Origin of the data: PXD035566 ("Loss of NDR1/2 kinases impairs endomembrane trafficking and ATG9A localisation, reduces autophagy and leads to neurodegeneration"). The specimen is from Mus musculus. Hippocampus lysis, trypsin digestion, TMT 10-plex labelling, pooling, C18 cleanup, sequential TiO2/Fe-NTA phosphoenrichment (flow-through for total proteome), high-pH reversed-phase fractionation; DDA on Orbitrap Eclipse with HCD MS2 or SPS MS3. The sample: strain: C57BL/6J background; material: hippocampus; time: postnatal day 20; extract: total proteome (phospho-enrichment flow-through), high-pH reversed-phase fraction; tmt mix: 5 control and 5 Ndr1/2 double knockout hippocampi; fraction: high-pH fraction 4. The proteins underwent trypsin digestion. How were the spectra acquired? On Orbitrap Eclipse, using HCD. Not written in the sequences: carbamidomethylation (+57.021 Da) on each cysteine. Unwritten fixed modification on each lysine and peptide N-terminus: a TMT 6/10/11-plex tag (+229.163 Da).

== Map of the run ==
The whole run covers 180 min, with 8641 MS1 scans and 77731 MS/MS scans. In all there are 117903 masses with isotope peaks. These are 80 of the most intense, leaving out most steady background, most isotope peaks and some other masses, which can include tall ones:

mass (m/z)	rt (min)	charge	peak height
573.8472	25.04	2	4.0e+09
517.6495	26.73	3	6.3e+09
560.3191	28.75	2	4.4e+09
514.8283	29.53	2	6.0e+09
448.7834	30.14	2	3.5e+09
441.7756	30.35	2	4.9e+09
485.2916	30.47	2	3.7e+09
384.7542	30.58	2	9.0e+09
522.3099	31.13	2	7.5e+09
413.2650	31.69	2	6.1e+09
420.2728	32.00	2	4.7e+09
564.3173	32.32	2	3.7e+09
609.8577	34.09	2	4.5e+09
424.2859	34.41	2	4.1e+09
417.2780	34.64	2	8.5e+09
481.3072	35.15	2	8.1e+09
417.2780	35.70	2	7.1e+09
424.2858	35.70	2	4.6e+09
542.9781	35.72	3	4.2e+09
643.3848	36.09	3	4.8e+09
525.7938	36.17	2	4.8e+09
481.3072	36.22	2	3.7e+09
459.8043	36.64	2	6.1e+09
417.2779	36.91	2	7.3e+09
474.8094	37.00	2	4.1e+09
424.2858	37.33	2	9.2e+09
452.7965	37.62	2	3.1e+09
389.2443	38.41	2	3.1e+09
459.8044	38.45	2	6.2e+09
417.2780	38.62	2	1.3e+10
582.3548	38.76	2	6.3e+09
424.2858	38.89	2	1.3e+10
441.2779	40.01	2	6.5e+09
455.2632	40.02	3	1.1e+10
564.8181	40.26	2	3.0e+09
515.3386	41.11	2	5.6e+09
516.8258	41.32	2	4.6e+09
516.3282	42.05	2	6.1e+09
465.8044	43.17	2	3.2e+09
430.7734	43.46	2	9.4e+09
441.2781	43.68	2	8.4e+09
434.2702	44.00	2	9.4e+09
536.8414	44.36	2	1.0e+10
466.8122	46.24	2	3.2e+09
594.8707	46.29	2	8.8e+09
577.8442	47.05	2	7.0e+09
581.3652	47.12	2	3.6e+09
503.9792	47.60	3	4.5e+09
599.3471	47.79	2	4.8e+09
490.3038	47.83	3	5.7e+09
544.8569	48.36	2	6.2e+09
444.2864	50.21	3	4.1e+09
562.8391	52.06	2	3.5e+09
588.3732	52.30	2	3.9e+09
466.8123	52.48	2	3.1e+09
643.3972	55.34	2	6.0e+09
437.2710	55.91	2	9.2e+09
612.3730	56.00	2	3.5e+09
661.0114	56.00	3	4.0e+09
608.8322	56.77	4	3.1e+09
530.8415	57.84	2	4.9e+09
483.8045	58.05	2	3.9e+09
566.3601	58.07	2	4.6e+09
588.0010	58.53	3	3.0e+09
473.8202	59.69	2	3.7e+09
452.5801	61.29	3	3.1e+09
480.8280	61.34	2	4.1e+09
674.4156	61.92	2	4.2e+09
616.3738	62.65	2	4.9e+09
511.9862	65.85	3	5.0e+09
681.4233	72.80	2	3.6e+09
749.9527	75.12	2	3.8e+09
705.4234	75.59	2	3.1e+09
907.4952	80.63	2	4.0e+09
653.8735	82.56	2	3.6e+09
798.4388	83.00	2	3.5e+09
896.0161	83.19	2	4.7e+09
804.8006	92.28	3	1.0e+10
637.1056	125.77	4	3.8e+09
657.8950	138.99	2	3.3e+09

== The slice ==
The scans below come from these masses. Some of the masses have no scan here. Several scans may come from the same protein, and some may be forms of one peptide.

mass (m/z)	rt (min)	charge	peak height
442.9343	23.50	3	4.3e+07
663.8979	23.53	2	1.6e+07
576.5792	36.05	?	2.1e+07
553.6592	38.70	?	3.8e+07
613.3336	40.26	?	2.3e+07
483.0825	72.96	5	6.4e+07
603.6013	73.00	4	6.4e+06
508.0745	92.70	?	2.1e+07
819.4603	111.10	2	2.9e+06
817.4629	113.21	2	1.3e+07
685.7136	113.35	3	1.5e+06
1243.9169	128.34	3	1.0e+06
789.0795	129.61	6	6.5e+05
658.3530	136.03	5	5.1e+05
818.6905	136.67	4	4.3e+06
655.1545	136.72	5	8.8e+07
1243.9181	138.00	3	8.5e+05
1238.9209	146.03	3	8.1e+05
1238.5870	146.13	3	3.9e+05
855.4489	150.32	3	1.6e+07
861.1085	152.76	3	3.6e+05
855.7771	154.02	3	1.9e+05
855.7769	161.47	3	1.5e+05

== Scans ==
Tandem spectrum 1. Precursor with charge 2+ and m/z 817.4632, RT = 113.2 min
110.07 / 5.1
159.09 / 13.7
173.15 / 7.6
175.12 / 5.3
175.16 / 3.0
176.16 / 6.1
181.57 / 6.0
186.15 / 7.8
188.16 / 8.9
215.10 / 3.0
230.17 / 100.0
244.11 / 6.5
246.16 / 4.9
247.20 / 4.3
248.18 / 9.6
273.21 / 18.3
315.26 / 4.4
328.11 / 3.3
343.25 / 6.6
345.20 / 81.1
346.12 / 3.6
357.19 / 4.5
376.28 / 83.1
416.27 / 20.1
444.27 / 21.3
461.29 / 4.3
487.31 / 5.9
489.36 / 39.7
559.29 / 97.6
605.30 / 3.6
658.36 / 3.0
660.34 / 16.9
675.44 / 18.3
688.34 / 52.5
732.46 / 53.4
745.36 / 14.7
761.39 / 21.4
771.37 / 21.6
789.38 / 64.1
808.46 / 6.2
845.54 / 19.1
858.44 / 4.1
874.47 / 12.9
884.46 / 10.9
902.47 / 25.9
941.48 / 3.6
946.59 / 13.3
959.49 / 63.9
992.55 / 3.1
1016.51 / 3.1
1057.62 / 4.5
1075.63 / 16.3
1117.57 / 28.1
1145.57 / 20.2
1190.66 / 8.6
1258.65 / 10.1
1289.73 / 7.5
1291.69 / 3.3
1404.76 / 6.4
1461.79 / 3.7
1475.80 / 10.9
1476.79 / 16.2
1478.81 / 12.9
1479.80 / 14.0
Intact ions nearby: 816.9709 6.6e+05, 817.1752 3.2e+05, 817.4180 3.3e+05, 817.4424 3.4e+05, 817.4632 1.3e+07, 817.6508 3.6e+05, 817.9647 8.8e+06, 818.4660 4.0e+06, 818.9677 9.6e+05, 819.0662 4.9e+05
Peak annotations:
376.28	y1 +K
489.36	y2 +I
675.44	y3 +W
732.46	y4 +G
845.54	y5 +I
946.59	y6 +T
1075.63	y7 +E
1190.66	y8 +D
1289.73	y9 +V
345.20	b1 +D
444.27	b2 +V
559.29	b3 +D
688.34	b4 +E
789.38	b5 +T
902.47	b6 +I
959.49	b7 +G
1145.57	b8 +W
1258.65	b9 +I
1057.62	y7-H2O
771.37	b5-H2O
884.46	b6-H2O
941.48	b7-H2O
416.27	a2
660.34	a4
761.39	a5
874.47	a6
1117.57	a8
808.46	p-H2O^2+
215.10	VD internal
244.11	GW internal
328.11	DET-H2O internal
346.12	DET internal
357.19	IGW internal
159.09	immonium W
230.17	tag ion
Proposed peptides:
* DVDETIGWIK [near certain, 99%]

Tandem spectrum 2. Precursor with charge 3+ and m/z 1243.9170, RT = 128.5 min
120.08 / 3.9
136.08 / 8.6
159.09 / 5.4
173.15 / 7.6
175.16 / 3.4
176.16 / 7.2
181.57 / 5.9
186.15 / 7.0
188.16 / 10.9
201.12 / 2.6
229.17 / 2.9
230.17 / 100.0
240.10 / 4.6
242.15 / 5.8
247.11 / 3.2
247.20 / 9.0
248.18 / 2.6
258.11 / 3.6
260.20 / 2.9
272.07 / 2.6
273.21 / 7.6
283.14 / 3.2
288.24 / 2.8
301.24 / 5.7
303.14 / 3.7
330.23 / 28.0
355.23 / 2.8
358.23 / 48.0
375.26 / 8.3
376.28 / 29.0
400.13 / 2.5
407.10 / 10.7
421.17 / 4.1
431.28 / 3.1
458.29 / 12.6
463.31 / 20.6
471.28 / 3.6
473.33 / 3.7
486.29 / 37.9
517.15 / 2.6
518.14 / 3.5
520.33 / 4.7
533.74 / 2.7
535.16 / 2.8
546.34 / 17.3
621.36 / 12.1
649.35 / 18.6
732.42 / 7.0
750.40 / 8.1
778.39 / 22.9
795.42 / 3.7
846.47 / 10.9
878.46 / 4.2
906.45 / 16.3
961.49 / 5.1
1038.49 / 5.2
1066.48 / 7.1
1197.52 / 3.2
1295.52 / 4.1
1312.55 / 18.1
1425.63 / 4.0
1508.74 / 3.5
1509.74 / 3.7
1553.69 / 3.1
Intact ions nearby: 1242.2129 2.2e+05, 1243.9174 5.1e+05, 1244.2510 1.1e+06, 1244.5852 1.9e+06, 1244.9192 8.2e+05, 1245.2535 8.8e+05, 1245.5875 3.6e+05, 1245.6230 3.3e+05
Peak annotations:
376.28	y1 +K
463.31	y2 +S
358.23	b1 +Q
486.29	b2 +Q
649.35	b3 +Y
778.39	b4 +E
906.45	b5 +Q
1066.48	b6 +C
1197.52	b7 +M
1312.55	b8 +D
1425.63	b9 +L
1553.69	b10 +Q
546.34	y3-CH4SO
732.42	y4-CH4SO
846.47	y5-CH4SO
961.49	y6-CH4SO
1295.52	b8-NH3
330.23	a1
458.29	a2
621.36	a3
750.40	a4
878.46	a5
1038.49	a6
240.10	EQ-H2O internal
242.15	LQ internal
258.11	EQ internal
355.23	LQL internal
407.10	CMD internal
421.17	QYE internal
535.16	QCMD internal
120.08	immonium F
136.08	immonium Y
159.09	immonium W
230.17	tag ion
Proposed peptides:
* QQYEQCMDLQLFYRDTEQVDNWM(+15.99)SK [near certain, 99%]

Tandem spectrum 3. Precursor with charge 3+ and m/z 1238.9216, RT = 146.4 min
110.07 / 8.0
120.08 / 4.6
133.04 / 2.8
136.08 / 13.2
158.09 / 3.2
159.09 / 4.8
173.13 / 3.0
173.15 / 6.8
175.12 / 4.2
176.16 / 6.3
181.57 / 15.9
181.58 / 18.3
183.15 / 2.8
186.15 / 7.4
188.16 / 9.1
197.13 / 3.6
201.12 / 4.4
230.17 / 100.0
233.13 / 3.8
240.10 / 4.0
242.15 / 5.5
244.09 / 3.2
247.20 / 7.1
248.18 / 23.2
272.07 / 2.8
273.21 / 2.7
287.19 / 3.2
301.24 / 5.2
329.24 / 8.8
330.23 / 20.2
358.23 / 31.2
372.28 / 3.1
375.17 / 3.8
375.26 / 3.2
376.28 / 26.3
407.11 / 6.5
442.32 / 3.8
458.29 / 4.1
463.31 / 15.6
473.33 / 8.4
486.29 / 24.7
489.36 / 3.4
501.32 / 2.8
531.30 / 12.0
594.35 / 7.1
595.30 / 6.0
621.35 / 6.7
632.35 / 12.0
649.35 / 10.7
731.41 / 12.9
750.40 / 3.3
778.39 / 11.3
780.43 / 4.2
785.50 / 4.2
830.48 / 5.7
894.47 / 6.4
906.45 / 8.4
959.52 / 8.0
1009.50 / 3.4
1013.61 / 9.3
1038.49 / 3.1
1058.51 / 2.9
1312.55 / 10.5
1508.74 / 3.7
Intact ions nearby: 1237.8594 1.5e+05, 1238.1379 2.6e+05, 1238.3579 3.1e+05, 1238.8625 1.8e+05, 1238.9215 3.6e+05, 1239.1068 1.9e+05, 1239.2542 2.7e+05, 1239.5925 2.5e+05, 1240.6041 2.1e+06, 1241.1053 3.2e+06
Peak annotations:
376.28	y1 +K
463.31	y2 +S
594.35	y3 +M
780.43	y4 +W
894.47	y5 +N
1009.50	y6 +D
358.23	b1 +Q
486.29	b2 +Q
649.35	b3 +Y
778.39	b4 +E
906.45	b5 +Q
1312.55	b8 +CMD
330.23	a1
458.29	a2
621.35	a3
750.40	a4
407.11	CMD internal
120.08	immonium F
133.04	immonium C(cam)
136.08	immonium Y
159.09	immonium W
230.17	tag ion
Proposed peptides:
* QQYEQCMDLQLFYRDTEQVDNWMSK with an M+1 precursor [near certain, 98%]

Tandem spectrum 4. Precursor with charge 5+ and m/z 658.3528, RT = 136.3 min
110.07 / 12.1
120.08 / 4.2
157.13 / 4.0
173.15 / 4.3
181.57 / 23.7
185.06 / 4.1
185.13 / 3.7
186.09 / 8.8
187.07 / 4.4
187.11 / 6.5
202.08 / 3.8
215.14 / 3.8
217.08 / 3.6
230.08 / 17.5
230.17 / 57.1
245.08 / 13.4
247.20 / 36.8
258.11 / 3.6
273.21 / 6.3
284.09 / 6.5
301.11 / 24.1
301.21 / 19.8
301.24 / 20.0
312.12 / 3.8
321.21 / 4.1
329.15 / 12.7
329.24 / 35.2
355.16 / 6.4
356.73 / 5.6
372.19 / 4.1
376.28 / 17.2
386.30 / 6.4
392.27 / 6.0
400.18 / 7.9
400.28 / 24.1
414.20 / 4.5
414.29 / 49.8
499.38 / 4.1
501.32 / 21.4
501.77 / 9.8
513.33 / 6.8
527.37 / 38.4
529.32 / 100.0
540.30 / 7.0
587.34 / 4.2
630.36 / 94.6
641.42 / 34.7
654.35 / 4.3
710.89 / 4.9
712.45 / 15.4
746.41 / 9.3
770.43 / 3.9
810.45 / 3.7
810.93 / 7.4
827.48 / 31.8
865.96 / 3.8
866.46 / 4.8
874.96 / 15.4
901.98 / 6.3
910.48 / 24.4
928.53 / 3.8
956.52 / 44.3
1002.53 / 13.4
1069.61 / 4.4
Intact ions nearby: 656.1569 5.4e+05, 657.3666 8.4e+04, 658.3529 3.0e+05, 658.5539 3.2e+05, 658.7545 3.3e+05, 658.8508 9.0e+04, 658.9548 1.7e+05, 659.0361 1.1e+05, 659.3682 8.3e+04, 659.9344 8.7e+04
Peak annotations:
376.28	y1 +K
513.33	y2 +H
770.43	y4 +QE
540.30	y6^2+ +RH(+15.99)
654.35	y8^2+ +LD
710.89	y9^2+ +L
746.41	y10^2+ +A
810.93	y11^2+ +E
874.96	y13^2+ +GA
910.48	y14^2+ +A
301.21	b1 +A
414.29	b2 +L
527.37	b3 +I
641.42	b4 +N
712.45	b5 +A
827.48	b6 +D
956.52	b7 +E
1069.61	b8 +L
865.96	y13-H2O^2+
866.46	y13-NH3^2+
901.98	y14-NH3^2+
810.45	b6-NH3
273.21	a1
386.30	a2
499.38	a3
928.53	a7
258.11	GAE internal
301.11	NAD internal
329.15	NDV internal
400.18	ANDV internal
414.20	INAD internal
110.07	immonium H
230.17	tag ion
Proposed peptides:
* ALINADELANDVAGAEALLDRH(+15.99)QEHK [likely, 70%]

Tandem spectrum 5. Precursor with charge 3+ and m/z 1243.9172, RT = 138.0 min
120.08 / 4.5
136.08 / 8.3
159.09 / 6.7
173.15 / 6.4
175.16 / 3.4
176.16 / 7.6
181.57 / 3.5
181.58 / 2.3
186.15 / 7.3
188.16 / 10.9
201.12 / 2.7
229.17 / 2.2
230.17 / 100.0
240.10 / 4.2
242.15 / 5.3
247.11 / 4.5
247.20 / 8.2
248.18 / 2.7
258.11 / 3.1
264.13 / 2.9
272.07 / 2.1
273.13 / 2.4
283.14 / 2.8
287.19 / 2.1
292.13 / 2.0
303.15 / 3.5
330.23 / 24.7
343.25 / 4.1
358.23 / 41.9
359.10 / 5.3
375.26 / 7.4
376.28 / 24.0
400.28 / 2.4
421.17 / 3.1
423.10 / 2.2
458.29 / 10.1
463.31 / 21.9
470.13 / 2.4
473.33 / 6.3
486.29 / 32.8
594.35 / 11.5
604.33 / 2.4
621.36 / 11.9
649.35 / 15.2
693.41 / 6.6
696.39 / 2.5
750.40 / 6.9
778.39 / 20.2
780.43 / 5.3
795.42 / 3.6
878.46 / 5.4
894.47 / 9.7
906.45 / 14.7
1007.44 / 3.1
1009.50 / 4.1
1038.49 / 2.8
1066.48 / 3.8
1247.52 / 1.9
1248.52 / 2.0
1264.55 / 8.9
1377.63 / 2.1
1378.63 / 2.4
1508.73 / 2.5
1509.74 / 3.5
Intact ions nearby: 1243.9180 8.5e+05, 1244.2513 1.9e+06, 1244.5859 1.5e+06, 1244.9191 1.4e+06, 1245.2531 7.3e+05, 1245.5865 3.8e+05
The same precursor as scan 2, but 10 min later. A modification may sit on another residue here, which would move the fragments between the two sites. Shared peaks include that scan's b1, b2, b3, b4, b5, b6, y1 and y2.
Peak annotations:
376.28	y1 +K
463.31	y2 +S
594.35	y3 +M
780.43	y4 +W
894.47	y5 +N
1009.50	y6 +D
358.23	b1 +Q
486.29	b2 +Q
649.35	b3 +Y
778.39	b4 +E
906.45	b5 +Q
1066.48	b6 +C
1264.55	b8-CH4SO
1377.63	b9-CH4SO
330.23	a1
458.29	a2
621.36	a3
750.40	a4
878.46	a5
1038.49	a6
240.10	EQ-H2O internal
242.15	LQ internal
258.11	EQ internal
264.13	QY-CO internal
292.13	QY internal
421.17	QYE internal
423.10	CM(+15.99)D internal
120.08	immonium F
136.08	immonium Y
159.09	immonium W
230.17	tag ion
1378.63	b9-CH4SO isotope
Proposed peptides:
* QQYEQCM(+15.99)DLQLFYRDTEQVDNWMSK [near certain, 99%]

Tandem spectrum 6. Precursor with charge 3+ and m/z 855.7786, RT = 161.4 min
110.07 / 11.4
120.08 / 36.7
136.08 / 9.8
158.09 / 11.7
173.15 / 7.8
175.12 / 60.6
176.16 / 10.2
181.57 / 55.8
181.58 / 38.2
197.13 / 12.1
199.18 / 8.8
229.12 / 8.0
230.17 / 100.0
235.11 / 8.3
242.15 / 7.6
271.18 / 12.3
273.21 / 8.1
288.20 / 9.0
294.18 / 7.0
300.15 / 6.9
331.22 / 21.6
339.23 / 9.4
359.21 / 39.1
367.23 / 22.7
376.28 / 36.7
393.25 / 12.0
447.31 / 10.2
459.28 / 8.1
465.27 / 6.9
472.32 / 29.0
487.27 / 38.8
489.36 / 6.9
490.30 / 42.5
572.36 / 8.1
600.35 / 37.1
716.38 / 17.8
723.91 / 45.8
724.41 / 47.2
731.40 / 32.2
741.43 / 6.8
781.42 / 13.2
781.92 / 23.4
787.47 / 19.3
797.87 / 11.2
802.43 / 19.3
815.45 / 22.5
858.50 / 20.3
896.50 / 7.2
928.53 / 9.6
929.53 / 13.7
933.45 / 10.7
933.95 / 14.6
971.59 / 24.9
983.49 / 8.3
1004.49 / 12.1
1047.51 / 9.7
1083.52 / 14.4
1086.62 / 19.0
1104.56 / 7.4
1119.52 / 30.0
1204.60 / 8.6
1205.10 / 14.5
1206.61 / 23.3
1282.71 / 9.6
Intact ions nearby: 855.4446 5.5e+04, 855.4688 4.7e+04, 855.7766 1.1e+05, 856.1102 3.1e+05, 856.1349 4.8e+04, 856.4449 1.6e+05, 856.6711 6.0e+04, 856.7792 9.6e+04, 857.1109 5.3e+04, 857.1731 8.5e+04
Peak annotations:
175.12	y1 +R
288.20	y2 +L
472.32	y4 +AL
787.47	y7 +SVQ(+0.98)
858.50	y8 +A
971.59	y9 +L
1086.62	y10 +D
723.91	y13^2+ +FGR
781.42	y14^2+ +D
983.49	y18^2+
359.21	b1 +E
487.27	b2 +Q
600.35	b3 +L
731.40	b4 +M
802.43	b5 +A
1004.49	b7 +SD
1119.52	b8 +D
797.87	b12^2+
933.45	b15^2+ +LAS
1047.51	b17^2+ +VQ(+0.98)
158.09	y1-NH3
271.18	y2-NH3
1282.71	y12-NH3
331.22	a1
459.28	a2
572.36	a3
229.12	DL internal
242.15	QL internal
300.15	DLA internal
120.08	immonium F
230.17	tag ion
724.41	y13^2+ isotope
781.92	y14^2+ isotope
933.95	b15^2+ isotope
Proposed peptides:
* EQLMASDDFGRDLASVQ(+0.98)ALLR [near certain, 98%]

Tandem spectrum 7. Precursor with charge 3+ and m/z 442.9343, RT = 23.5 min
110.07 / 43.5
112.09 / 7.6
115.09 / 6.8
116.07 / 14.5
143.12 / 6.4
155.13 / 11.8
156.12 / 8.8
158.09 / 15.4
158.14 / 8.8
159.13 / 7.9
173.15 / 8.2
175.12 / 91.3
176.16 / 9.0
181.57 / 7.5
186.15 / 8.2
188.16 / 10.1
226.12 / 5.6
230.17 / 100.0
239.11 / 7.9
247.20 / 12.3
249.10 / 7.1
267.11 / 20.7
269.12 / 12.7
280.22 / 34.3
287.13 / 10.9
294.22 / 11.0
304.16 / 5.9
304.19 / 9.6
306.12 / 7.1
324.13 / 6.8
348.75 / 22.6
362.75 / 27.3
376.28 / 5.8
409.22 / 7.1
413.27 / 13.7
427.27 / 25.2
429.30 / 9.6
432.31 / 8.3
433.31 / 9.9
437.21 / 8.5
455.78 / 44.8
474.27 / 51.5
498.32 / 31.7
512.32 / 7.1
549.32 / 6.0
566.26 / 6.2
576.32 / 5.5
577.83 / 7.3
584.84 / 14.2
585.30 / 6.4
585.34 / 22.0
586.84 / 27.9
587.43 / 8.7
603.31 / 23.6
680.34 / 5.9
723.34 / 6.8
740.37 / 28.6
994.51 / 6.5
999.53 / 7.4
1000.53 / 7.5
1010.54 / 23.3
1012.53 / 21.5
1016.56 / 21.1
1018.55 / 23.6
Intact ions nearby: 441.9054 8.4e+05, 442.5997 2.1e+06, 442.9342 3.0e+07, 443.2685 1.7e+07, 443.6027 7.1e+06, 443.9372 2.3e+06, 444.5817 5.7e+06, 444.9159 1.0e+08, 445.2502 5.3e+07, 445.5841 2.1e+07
Peak annotations:
175.12	y1 +R
304.16	y2 +E
474.27	y4 +GL
603.31	y5 +E
740.37	y6 +H
587.43	b1 +K
294.22	b1^2+
362.75	b2^2+ +H
427.27	b3^2+ +E
455.78	b4^2+ +G
512.32	b5^2+ +L
158.09	y1-NH3
287.13	y2-NH3
585.30	y5-H2O
723.34	y6-NH3
306.12	HEG-H2O internal
324.13	HEG internal
437.21	HEGL internal
110.07	immonium H
112.09	immonium R-NH3
230.17	tag ion
Proposed peptides:
* KHEGLER [near certain, 99%]

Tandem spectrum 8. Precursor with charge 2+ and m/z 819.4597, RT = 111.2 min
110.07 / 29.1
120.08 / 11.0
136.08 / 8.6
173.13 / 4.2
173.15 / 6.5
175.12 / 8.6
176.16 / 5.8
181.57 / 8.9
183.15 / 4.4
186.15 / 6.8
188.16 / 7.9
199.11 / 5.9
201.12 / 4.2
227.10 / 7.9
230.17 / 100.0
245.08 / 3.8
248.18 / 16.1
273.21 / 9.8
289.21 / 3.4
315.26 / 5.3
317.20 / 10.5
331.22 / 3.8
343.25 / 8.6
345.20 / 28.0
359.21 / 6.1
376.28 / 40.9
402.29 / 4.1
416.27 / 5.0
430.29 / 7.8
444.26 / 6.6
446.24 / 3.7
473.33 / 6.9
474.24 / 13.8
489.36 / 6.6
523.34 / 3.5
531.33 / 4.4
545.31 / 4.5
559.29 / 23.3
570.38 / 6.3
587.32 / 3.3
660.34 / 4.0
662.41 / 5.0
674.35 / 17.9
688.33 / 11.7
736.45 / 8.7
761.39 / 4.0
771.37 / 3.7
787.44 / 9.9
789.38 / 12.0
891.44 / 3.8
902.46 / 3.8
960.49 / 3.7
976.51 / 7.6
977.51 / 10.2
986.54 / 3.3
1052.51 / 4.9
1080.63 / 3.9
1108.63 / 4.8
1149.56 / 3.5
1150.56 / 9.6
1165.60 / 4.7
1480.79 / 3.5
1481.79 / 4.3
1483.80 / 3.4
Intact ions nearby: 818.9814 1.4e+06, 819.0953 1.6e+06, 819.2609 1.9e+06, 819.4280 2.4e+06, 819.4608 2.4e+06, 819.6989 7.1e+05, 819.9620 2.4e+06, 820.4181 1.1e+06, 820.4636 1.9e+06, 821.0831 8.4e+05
Compared with scan 1, this peptide measures about 3.99 Da heavier. Recurring here: that scan's b1, b2, b3, b4, b5, b6, y1 and y2. Moved by the same mass: that scan's b8 to 1149.56, y4 to 736.45.
Peak annotations:
376.28	y1 +K
489.36	y2 +I
736.45	y4 +GW(+3.99)
345.20	b1 +D
444.26	b2 +V
559.29	b3 +D
688.33	b4 +E
789.38	b5 +T
902.46	b6 +I
1149.56	b8 +GW(+3.99)
662.41	y3-NH3
771.37	b5-H2O
317.20	a1
416.27	a2
660.34	a4
761.39	a5
230.17	tag ion
Proposed peptides:
* DVDETIGW(+3.99)IK [very likely, 90%]

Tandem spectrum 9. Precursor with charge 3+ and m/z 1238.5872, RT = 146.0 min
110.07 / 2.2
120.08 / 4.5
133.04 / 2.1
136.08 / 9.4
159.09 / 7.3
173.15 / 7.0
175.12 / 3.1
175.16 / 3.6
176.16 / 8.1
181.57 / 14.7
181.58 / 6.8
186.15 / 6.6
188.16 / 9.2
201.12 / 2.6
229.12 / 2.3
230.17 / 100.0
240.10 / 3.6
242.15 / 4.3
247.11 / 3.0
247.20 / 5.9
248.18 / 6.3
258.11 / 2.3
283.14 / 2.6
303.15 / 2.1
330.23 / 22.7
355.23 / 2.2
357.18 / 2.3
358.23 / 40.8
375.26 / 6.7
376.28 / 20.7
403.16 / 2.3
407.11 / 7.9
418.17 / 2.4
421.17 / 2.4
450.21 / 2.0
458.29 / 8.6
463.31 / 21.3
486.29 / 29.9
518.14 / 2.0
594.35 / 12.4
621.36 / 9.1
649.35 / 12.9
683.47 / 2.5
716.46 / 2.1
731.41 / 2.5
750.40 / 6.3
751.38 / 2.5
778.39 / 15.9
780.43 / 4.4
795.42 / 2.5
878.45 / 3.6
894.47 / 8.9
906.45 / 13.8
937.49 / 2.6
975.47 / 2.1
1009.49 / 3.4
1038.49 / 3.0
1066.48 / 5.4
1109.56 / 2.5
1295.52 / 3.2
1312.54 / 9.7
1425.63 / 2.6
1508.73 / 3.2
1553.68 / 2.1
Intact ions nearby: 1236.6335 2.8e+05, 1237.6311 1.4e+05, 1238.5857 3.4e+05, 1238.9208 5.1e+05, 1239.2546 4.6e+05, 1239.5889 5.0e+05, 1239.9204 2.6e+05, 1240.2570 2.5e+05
Relative to scan 2, this peptide measures about 15.99 Da lighter. Shared peaks include scan 2's b4, b5, b6, b8, b9, b10, y1 and y2.
Peak annotations:
376.28	y1 +K
463.31	y2 +S
594.35	y3 +M
780.43	y4 +W
894.47	y5 +N
1009.49	y6 +D
358.23	b1 +Q
486.29	b2 +Q
649.35	b3 +Y
778.39	b4 +E
906.45	b5 +Q
1066.48	b6 +C
1312.54	b8 +MD
1425.63	b9 +L
1553.68	b10 +Q
1295.52	b8-NH3
330.23	a1
458.29	a2
621.36	a3
750.40	a4
878.45	a5
1038.49	a6
201.12	DL-CO internal
229.12	DL internal
240.10	EQ-H2O internal
242.15	LQ internal
258.11	EQ internal
355.23	LQL internal
357.18	DLQ internal
403.16	QYE-H2O internal
407.11	CMD internal
421.17	QYE internal
120.08	immonium F
133.04	immonium C(cam)
136.08	immonium Y
159.09	immonium W
230.17	tag ion
Proposed peptides:
* QQYEQCMDLQLFYRDTEQVDNWMSK [near certain, 99%]

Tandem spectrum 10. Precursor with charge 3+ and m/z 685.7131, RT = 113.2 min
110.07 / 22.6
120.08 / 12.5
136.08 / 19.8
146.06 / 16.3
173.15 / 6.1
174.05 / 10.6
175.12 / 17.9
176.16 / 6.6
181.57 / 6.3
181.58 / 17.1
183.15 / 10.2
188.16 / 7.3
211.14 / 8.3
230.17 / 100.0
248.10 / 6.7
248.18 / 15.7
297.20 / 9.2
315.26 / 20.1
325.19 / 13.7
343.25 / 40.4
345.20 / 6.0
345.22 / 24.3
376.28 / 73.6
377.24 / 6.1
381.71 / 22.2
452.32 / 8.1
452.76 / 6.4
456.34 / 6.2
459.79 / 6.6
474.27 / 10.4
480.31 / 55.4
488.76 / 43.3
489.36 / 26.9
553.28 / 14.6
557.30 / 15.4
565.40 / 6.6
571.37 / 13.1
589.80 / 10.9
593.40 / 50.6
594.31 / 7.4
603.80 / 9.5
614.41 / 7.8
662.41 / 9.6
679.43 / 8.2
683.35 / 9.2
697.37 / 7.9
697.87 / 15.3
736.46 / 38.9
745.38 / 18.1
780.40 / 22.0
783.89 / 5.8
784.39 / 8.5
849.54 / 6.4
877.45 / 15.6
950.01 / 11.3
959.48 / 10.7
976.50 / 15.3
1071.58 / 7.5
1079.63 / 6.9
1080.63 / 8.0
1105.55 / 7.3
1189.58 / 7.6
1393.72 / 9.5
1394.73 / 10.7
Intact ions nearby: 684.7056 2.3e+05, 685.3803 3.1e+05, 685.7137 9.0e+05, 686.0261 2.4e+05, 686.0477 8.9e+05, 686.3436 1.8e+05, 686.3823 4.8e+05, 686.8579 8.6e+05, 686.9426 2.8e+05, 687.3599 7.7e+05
Relative to scan 8, the neutral mass is about 417.21 Da heavier. Shared peaks include that scan's y1, y2 and y4. Moved by the same mass: scan 8's b3 to 976.50 (b6 here), b4 to 1105.55 (b7 here).
Peak annotations:
376.28	y1 +K
489.36	y2 +I
679.43	y3 +W(+3.99)
736.46	y4 +G
849.54	y5 +I
1079.63	y7 +ET
377.24	b1 +F
381.71	b4^2+ +NRD
976.50	b6 +VD
488.76	b6^2+
1105.55	b7 +E
553.28	b7^2+
603.80	b8^2+ +T
783.89	b11^2+ +IGW(+3.99)
662.41	y3-NH3
745.38	b4-NH3
959.48	b6-NH3
1189.58	b8-NH3
120.08	immonium F
230.17	tag ion
784.39	b11^2+ isotope
1080.63	y7 isotope
Proposed peptides:
* FNRDVDETIGW(+3.99)IK [very likely, 90%]

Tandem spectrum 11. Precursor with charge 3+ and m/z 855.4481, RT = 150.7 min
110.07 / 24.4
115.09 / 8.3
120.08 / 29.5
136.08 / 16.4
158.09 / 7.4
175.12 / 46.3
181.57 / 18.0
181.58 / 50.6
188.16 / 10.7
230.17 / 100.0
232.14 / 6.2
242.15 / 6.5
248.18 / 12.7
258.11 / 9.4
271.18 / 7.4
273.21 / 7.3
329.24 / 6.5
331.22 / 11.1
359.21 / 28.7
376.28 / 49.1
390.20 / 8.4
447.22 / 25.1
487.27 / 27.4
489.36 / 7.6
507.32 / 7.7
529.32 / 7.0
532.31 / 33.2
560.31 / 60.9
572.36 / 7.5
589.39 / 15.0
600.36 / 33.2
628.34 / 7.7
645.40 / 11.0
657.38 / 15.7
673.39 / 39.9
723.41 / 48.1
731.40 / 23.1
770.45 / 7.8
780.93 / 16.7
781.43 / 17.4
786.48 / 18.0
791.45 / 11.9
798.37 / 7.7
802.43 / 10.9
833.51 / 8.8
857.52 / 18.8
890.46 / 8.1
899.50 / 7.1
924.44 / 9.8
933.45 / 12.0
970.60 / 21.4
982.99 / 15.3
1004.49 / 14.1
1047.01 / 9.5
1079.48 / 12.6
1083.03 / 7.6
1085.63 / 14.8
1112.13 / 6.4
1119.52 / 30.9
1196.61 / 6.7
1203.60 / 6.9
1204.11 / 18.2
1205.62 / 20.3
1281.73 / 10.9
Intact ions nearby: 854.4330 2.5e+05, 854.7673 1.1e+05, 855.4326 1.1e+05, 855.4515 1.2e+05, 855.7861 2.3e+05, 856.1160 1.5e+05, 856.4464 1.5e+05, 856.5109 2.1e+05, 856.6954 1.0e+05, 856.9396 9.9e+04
Against scan 6, this peptide measures about 0.99 Da lighter. Recurring here: scan 6's b2, b3, b4, b5, b7, b8, b15^2+ and y1. Moved by the same mass, divided by the ion's charge: scan 6's b17^2+ to 1047.01, y7 to 786.48, y8 to 857.52, y9 to 970.60, y10 to 1085.63.
Peak annotations:
175.12	y1 +R
786.48	y7
857.52	y8 +A
970.60	y9 +L
1085.63	y10 +D
723.41	y13^2+ +FGR
780.93	y14^2+ +D
359.21	b1 +E
487.27	b2 +Q
600.36	b3 +L
731.40	b4 +M
802.43	b5 +A
1004.49	b7 +SD
1119.52	b8 +D
933.45	b15^2+
982.99	b16^2+ +V
1047.01	b17^2+ +Q
158.09	y1-NH3
271.18	y2-NH3
1281.73	y12-NH3
924.44	b15-H2O^2+
331.22	a1
572.36	a3
120.08	immonium F
230.17	tag ion
781.43	y14^2+ isotope
Proposed peptides:
* EQLMASDDFGRDLASVQALLR [near certain, 99%]

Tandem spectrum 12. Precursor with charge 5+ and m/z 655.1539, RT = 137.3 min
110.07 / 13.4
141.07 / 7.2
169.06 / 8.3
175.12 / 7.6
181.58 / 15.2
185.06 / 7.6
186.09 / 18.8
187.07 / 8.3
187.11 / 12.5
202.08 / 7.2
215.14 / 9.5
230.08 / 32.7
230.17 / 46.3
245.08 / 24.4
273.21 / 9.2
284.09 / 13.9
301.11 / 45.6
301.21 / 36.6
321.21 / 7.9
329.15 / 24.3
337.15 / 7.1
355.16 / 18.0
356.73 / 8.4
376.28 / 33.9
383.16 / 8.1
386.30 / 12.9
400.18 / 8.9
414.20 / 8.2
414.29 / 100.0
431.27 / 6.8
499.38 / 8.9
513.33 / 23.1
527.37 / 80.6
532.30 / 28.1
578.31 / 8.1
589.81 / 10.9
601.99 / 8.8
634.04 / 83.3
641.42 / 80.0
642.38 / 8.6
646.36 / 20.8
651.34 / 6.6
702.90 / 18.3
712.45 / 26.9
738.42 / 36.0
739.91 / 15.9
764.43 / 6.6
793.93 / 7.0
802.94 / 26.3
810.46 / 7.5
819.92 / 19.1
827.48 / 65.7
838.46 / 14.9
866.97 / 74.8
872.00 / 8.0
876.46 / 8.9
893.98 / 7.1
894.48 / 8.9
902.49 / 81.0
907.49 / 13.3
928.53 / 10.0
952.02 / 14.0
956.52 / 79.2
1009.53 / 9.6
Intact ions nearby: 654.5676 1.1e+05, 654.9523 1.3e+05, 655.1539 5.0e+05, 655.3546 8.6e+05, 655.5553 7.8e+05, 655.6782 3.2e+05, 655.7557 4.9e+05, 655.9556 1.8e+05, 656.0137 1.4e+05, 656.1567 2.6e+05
Peak annotations:
376.28	y1 +K
513.33	y2 +H
642.38	y3 +E
907.49	y5 +HQ
532.30	y6^2+ +R
589.81	y7^2+ +D
646.36	y8^2+ +L
702.90	y9^2+ +L
738.42	y10^2+ +A
802.94	y11^2+ +E
838.46	y12^2+ +A
866.97	y13^2+ +G
578.31	y13^3+
902.49	y14^2+ +A
601.99	y14^3+
952.02	y15^2+ +V
1009.53	y16^2+ +D
301.21	b1 +A
414.29	b2 +L
527.37	b3 +I
641.42	b4 +N
712.45	b5 +A
827.48	b6 +D
956.52	b7 +E
793.93	y11-H2O^2+
893.98	y14-NH3^2+
810.46	b6-NH3
273.21	a1
386.30	a2
499.38	a3
928.53	a7
186.09	NA internal
187.07	AD internal
202.08	ND-CO internal
230.08	ND internal
245.08	DE internal
301.11	NAD internal
329.15	NDV internal
400.18	ANDV internal
414.20	INAD internal
110.07	immonium H
230.17	tag ion
894.48	y14-NH3^2+ isotope
Proposed peptides:
* ALINADELANDVAGAEALLDRHQEHK [near certain, 99%]

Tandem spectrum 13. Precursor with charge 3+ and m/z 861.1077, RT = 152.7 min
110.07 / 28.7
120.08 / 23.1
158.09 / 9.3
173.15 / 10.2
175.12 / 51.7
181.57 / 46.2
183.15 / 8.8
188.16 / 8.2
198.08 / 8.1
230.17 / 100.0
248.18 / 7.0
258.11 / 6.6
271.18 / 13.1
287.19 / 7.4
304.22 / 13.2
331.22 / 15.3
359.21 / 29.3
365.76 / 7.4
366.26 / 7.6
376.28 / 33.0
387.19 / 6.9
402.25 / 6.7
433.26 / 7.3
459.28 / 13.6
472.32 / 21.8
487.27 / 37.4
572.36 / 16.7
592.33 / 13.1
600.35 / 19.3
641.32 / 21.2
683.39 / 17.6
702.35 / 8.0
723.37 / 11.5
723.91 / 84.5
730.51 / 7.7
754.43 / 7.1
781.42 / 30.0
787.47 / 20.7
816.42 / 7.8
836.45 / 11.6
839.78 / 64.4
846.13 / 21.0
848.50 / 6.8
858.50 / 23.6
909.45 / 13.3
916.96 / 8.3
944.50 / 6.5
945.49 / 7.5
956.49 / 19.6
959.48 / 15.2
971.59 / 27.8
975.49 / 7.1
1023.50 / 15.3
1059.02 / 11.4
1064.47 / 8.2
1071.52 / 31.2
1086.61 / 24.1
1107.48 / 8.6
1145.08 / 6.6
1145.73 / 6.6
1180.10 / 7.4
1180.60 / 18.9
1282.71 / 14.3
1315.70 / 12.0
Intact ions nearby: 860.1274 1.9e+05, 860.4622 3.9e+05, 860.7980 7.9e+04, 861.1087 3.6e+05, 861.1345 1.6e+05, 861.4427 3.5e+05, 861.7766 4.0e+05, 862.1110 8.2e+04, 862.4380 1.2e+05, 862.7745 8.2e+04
Against scan 6, this peptide measures about 15.99 Da heavier. The peaks in common include scan 6's y1, y4, y7, y8, y9, y10, y13^2+ and y14^2+.
Peak annotations:
175.12	y1 +R
472.32	y4 +ALL
787.47	y7 +SVQ(+0.98)
858.50	y8 +A
971.59	y9 +L
1086.61	y10 +D
723.91	y13^2+ +FGR
781.42	y14^2+ +D
359.21	b1 +E
487.27	b2 +Q
600.35	b3 +L
158.09	y1-NH3
271.18	y2-NH3
1282.71	y12-NH3
909.45	y17-NH3^2+
683.39	b4-CH4SO
754.43	b5-CH4SO
956.49	b7-CH4SO
1071.52	b8-CH4SO
331.22	a1
459.28	a2
572.36	a3
839.78	p-CH4SO^3+
387.19	DLAS internal
120.08	immonium F
230.17	tag ion
Proposed peptides:
* EQLM(+15.99)ASDDFGRDLASVQ(+0.98)ALLR [very likely, 95%]

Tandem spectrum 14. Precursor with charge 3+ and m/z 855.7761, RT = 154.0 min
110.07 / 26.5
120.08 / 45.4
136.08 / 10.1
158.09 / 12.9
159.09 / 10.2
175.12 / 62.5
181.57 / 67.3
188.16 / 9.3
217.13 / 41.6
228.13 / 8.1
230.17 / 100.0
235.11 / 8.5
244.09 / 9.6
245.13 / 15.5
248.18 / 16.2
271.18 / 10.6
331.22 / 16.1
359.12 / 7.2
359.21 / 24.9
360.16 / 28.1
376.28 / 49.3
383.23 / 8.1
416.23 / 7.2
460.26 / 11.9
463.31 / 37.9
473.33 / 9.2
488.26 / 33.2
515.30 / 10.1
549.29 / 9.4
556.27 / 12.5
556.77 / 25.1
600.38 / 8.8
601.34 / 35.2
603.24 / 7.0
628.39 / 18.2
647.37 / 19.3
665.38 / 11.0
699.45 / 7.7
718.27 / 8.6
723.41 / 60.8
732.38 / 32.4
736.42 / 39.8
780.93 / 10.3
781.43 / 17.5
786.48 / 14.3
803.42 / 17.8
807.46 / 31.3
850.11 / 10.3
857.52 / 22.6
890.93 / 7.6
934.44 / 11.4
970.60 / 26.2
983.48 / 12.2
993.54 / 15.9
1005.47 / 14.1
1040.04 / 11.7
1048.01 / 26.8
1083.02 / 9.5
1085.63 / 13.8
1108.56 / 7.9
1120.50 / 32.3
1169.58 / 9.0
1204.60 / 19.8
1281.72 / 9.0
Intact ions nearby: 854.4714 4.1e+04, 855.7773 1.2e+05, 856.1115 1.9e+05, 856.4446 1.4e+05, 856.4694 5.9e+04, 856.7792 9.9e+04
Against scan 11, this peptide measures about 0.98 Da heavier. Shared peaks include that scan's b1, y1, y7, y8, y9, y10, y13^2+ and y14^2+. Moved by the same mass: scan 11's b2 to 488.26, b3 to 601.34, b4 to 732.38, b5 to 803.42, b7 to 1005.47.
Peak annotations:
175.12	y1 +R
600.38	y5
699.45	y6 +V
786.48	y7 +S
857.52	y8 +A
970.60	y9 +L
1085.63	y10 +D
723.41	y13^2+ +FGR
780.93	y14^2+ +D
359.21	b1 +E
488.26	b2 +Q(+0.98)
601.34	b3 +L
732.38	b4 +M
803.42	b5 +A
1005.47	b7 +SD
1120.50	b8 +D
983.48	b16^2+
1083.02	b18^2+ +QA
158.09	y1-NH3
271.18	y2-NH3
1281.72	y12-NH3
331.22	a1
460.26	a2
850.11	p-NH3^3+
228.13	VQ internal
120.08	immonium F
230.17	tag ion
781.43	y14^2+ isotope
Proposed peptides:
* EQ(+0.98)LMASDDFGRDLASVQALLR [near certain, 99%]

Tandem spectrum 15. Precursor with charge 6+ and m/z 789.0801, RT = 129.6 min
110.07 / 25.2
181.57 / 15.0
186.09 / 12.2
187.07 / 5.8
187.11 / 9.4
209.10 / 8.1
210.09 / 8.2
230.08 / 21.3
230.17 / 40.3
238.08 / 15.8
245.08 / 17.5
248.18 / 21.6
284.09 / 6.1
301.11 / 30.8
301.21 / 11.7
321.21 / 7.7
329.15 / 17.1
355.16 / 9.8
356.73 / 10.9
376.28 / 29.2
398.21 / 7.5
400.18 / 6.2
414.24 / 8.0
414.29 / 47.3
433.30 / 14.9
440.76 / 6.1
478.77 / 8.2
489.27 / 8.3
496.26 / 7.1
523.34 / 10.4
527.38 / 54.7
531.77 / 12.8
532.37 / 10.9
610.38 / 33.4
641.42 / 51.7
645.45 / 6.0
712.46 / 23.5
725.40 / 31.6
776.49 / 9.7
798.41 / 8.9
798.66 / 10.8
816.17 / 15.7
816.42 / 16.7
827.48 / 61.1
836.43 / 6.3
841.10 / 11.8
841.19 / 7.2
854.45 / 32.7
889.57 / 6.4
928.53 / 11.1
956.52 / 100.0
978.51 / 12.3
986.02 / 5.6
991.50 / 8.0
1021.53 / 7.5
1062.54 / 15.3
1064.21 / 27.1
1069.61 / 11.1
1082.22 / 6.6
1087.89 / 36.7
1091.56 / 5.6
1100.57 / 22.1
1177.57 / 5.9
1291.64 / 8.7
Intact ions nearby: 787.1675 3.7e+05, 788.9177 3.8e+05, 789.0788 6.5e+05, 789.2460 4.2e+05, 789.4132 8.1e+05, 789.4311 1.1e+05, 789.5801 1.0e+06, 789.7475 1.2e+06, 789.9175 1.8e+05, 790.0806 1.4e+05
Relative to scan 12, the neutral mass is about 1457.70 Da heavier. Recurring here: that scan's b1, b2, b3, b4, b5, b6, b7 and y1. Shifted by that mass, divided by the ion's charge: that scan's y13^3+ to 1064.21 (y24^3+ here), y14^3+ to 1087.89 (y25^3+ here).
Peak annotations:
376.28	y1 +K
523.34	y2 +F
610.38	y3 +S
725.40	y4 +D
854.45	y5 +E
991.50	y6 +H
496.26	y6^2+
1062.54	y7 +A
531.77	y7^2+
1177.57	y8 +D
986.02	y13^2+
841.10	y17^3+
978.51	y21^3+
1021.53	y22^3+ +E
1064.21	y24^3+ +GA
1087.89	y25^3+ +A
301.21	b1 +A
414.29	b2 +L
527.38	b3 +I
641.42	b4 +N
712.46	b5 +A
827.48	b6 +D
956.52	b7 +E
1069.61	b8 +L
836.43	y5-H2O
928.53	a7
186.09	NA internal
187.07	AD internal
209.10	AH internal
230.08	ND internal
245.08	DE internal
301.11	NAD internal
329.15	NDV internal
400.18	ANDV internal
110.07	immonium H
230.17	tag ion
Proposed peptides:
* ALINADELANDVAGAEALLDRHQEHKGEIDAHEDSFK [near certain, 99%]

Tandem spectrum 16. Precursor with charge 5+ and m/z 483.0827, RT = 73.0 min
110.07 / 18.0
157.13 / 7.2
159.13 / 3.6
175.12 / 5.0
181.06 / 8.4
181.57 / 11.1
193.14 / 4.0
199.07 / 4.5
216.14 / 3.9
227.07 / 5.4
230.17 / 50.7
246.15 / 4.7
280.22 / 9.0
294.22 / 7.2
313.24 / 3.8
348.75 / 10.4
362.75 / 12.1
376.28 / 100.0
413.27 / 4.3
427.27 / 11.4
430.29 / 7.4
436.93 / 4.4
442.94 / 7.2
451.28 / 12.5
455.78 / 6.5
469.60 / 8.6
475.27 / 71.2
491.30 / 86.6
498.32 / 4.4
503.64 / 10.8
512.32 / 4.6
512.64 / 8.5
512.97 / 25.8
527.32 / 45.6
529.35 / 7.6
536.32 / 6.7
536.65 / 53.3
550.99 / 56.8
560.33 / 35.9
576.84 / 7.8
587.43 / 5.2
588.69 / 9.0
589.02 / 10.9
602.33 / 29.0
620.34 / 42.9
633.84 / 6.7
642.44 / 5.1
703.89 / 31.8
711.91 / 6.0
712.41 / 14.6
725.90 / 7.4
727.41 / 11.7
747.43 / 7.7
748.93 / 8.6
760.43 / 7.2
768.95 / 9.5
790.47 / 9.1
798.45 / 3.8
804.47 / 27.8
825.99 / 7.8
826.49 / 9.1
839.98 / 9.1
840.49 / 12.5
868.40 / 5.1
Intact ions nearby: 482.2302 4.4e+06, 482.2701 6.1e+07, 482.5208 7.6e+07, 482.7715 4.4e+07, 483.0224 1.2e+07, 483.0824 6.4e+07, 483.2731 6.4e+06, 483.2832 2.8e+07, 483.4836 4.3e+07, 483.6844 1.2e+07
Relative to scan 7, this peptide measures about 1084.60 Da heavier. Shared peaks include scan 7's b1, b1^2+, b2^2+, b3^2+, b4^2+ and b5^2+.
Peak annotations:
376.28	y1 +K
491.30	y2 +D
246.15	y2^2+
620.34	y3 +E
804.47	y5 +AL
587.43	b1 +K
294.22	b1^2+
362.75	b2^2+ +H
427.27	b3^2+ +E
455.78	b4^2+ +G
512.32	b5^2+ +L
576.84	b6^2+ +E
436.93	b7^3+ +R
712.41	b8^2+ +D
475.27	b8^3+
768.95	b9^2+ +L
512.97	b9^3+
536.65	b10^3+ +A
839.98	b11^2+ +A
560.33	b11^3+
602.33	y3-H2O
703.89	b8-NH3^2+
760.43	b9-NH3^2+
110.07	immonium H
230.17	tag ion
840.49	b11^2+ isotope
Proposed peptides:
* KHEGLERDLAALEDK [near certain, 99%]

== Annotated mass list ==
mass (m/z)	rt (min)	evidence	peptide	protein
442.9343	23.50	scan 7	KHEGLER	Sptan1
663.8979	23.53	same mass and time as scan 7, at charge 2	KHEGLER	Sptan1
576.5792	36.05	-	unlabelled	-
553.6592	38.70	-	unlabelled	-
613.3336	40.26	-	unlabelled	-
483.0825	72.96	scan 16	KHEGLERDLAALEDK	Sptan1
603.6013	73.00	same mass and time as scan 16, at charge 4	KHEGLERDLAALEDK	Sptan1
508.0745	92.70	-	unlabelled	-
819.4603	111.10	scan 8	DVDETIGW(+3.99)IK	Sptan1
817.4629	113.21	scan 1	DVDETIGWIK	Sptan1
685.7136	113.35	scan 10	FNRDVDETIGW(+3.99)IK	Sptan1
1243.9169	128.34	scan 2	QQYEQCMDLQLFYRDTEQVDNWM(+15.99)SK	Sptan1
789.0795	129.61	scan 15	ALINADELANDVAGAEALLDRHQEHKGEIDAHEDSFK	Sptan1
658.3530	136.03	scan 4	ALINADELANDVAGAEALLDRH(+15.99)QEHK (uncertain)	Sptan1, if the peptide is right
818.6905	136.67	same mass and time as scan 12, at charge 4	ALINADELANDVAGAEALLDRHQEHK	Sptan1
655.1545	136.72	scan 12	ALINADELANDVAGAEALLDRHQEHK	Sptan1
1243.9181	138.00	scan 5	QQYEQCM(+15.99)DLQLFYRDTEQVDNWMSK	Sptan1
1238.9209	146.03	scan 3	QQYEQCMDLQLFYRDTEQVDNWMSK with an M+1 precursor	Sptan1
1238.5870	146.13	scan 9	QQYEQCMDLQLFYRDTEQVDNWMSK	Sptan1
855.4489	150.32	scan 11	EQLMASDDFGRDLASVQALLR	Sptan1
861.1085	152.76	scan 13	EQLM(+15.99)ASDDFGRDLASVQ(+0.98)ALLR	Sptan1
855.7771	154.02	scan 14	EQ(+0.98)LMASDDFGRDLASVQALLR	Sptan1
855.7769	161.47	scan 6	EQLMASDDFGRDLASVQ(+0.98)ALLR	Sptan1

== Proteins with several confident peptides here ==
- Scans 1, 2, 3, 5, 6, 7, 8, 9, 10, 11, 12, 13, 14, 15 and 16: 8 peptides of Spectrin alpha chain, non-erythrocytic 1 (Sptan1, P16546). These scans cover residues 260-272, 275-310, 382-418 and 461-485 of its 2472 residues. Scan 4 may belong here too.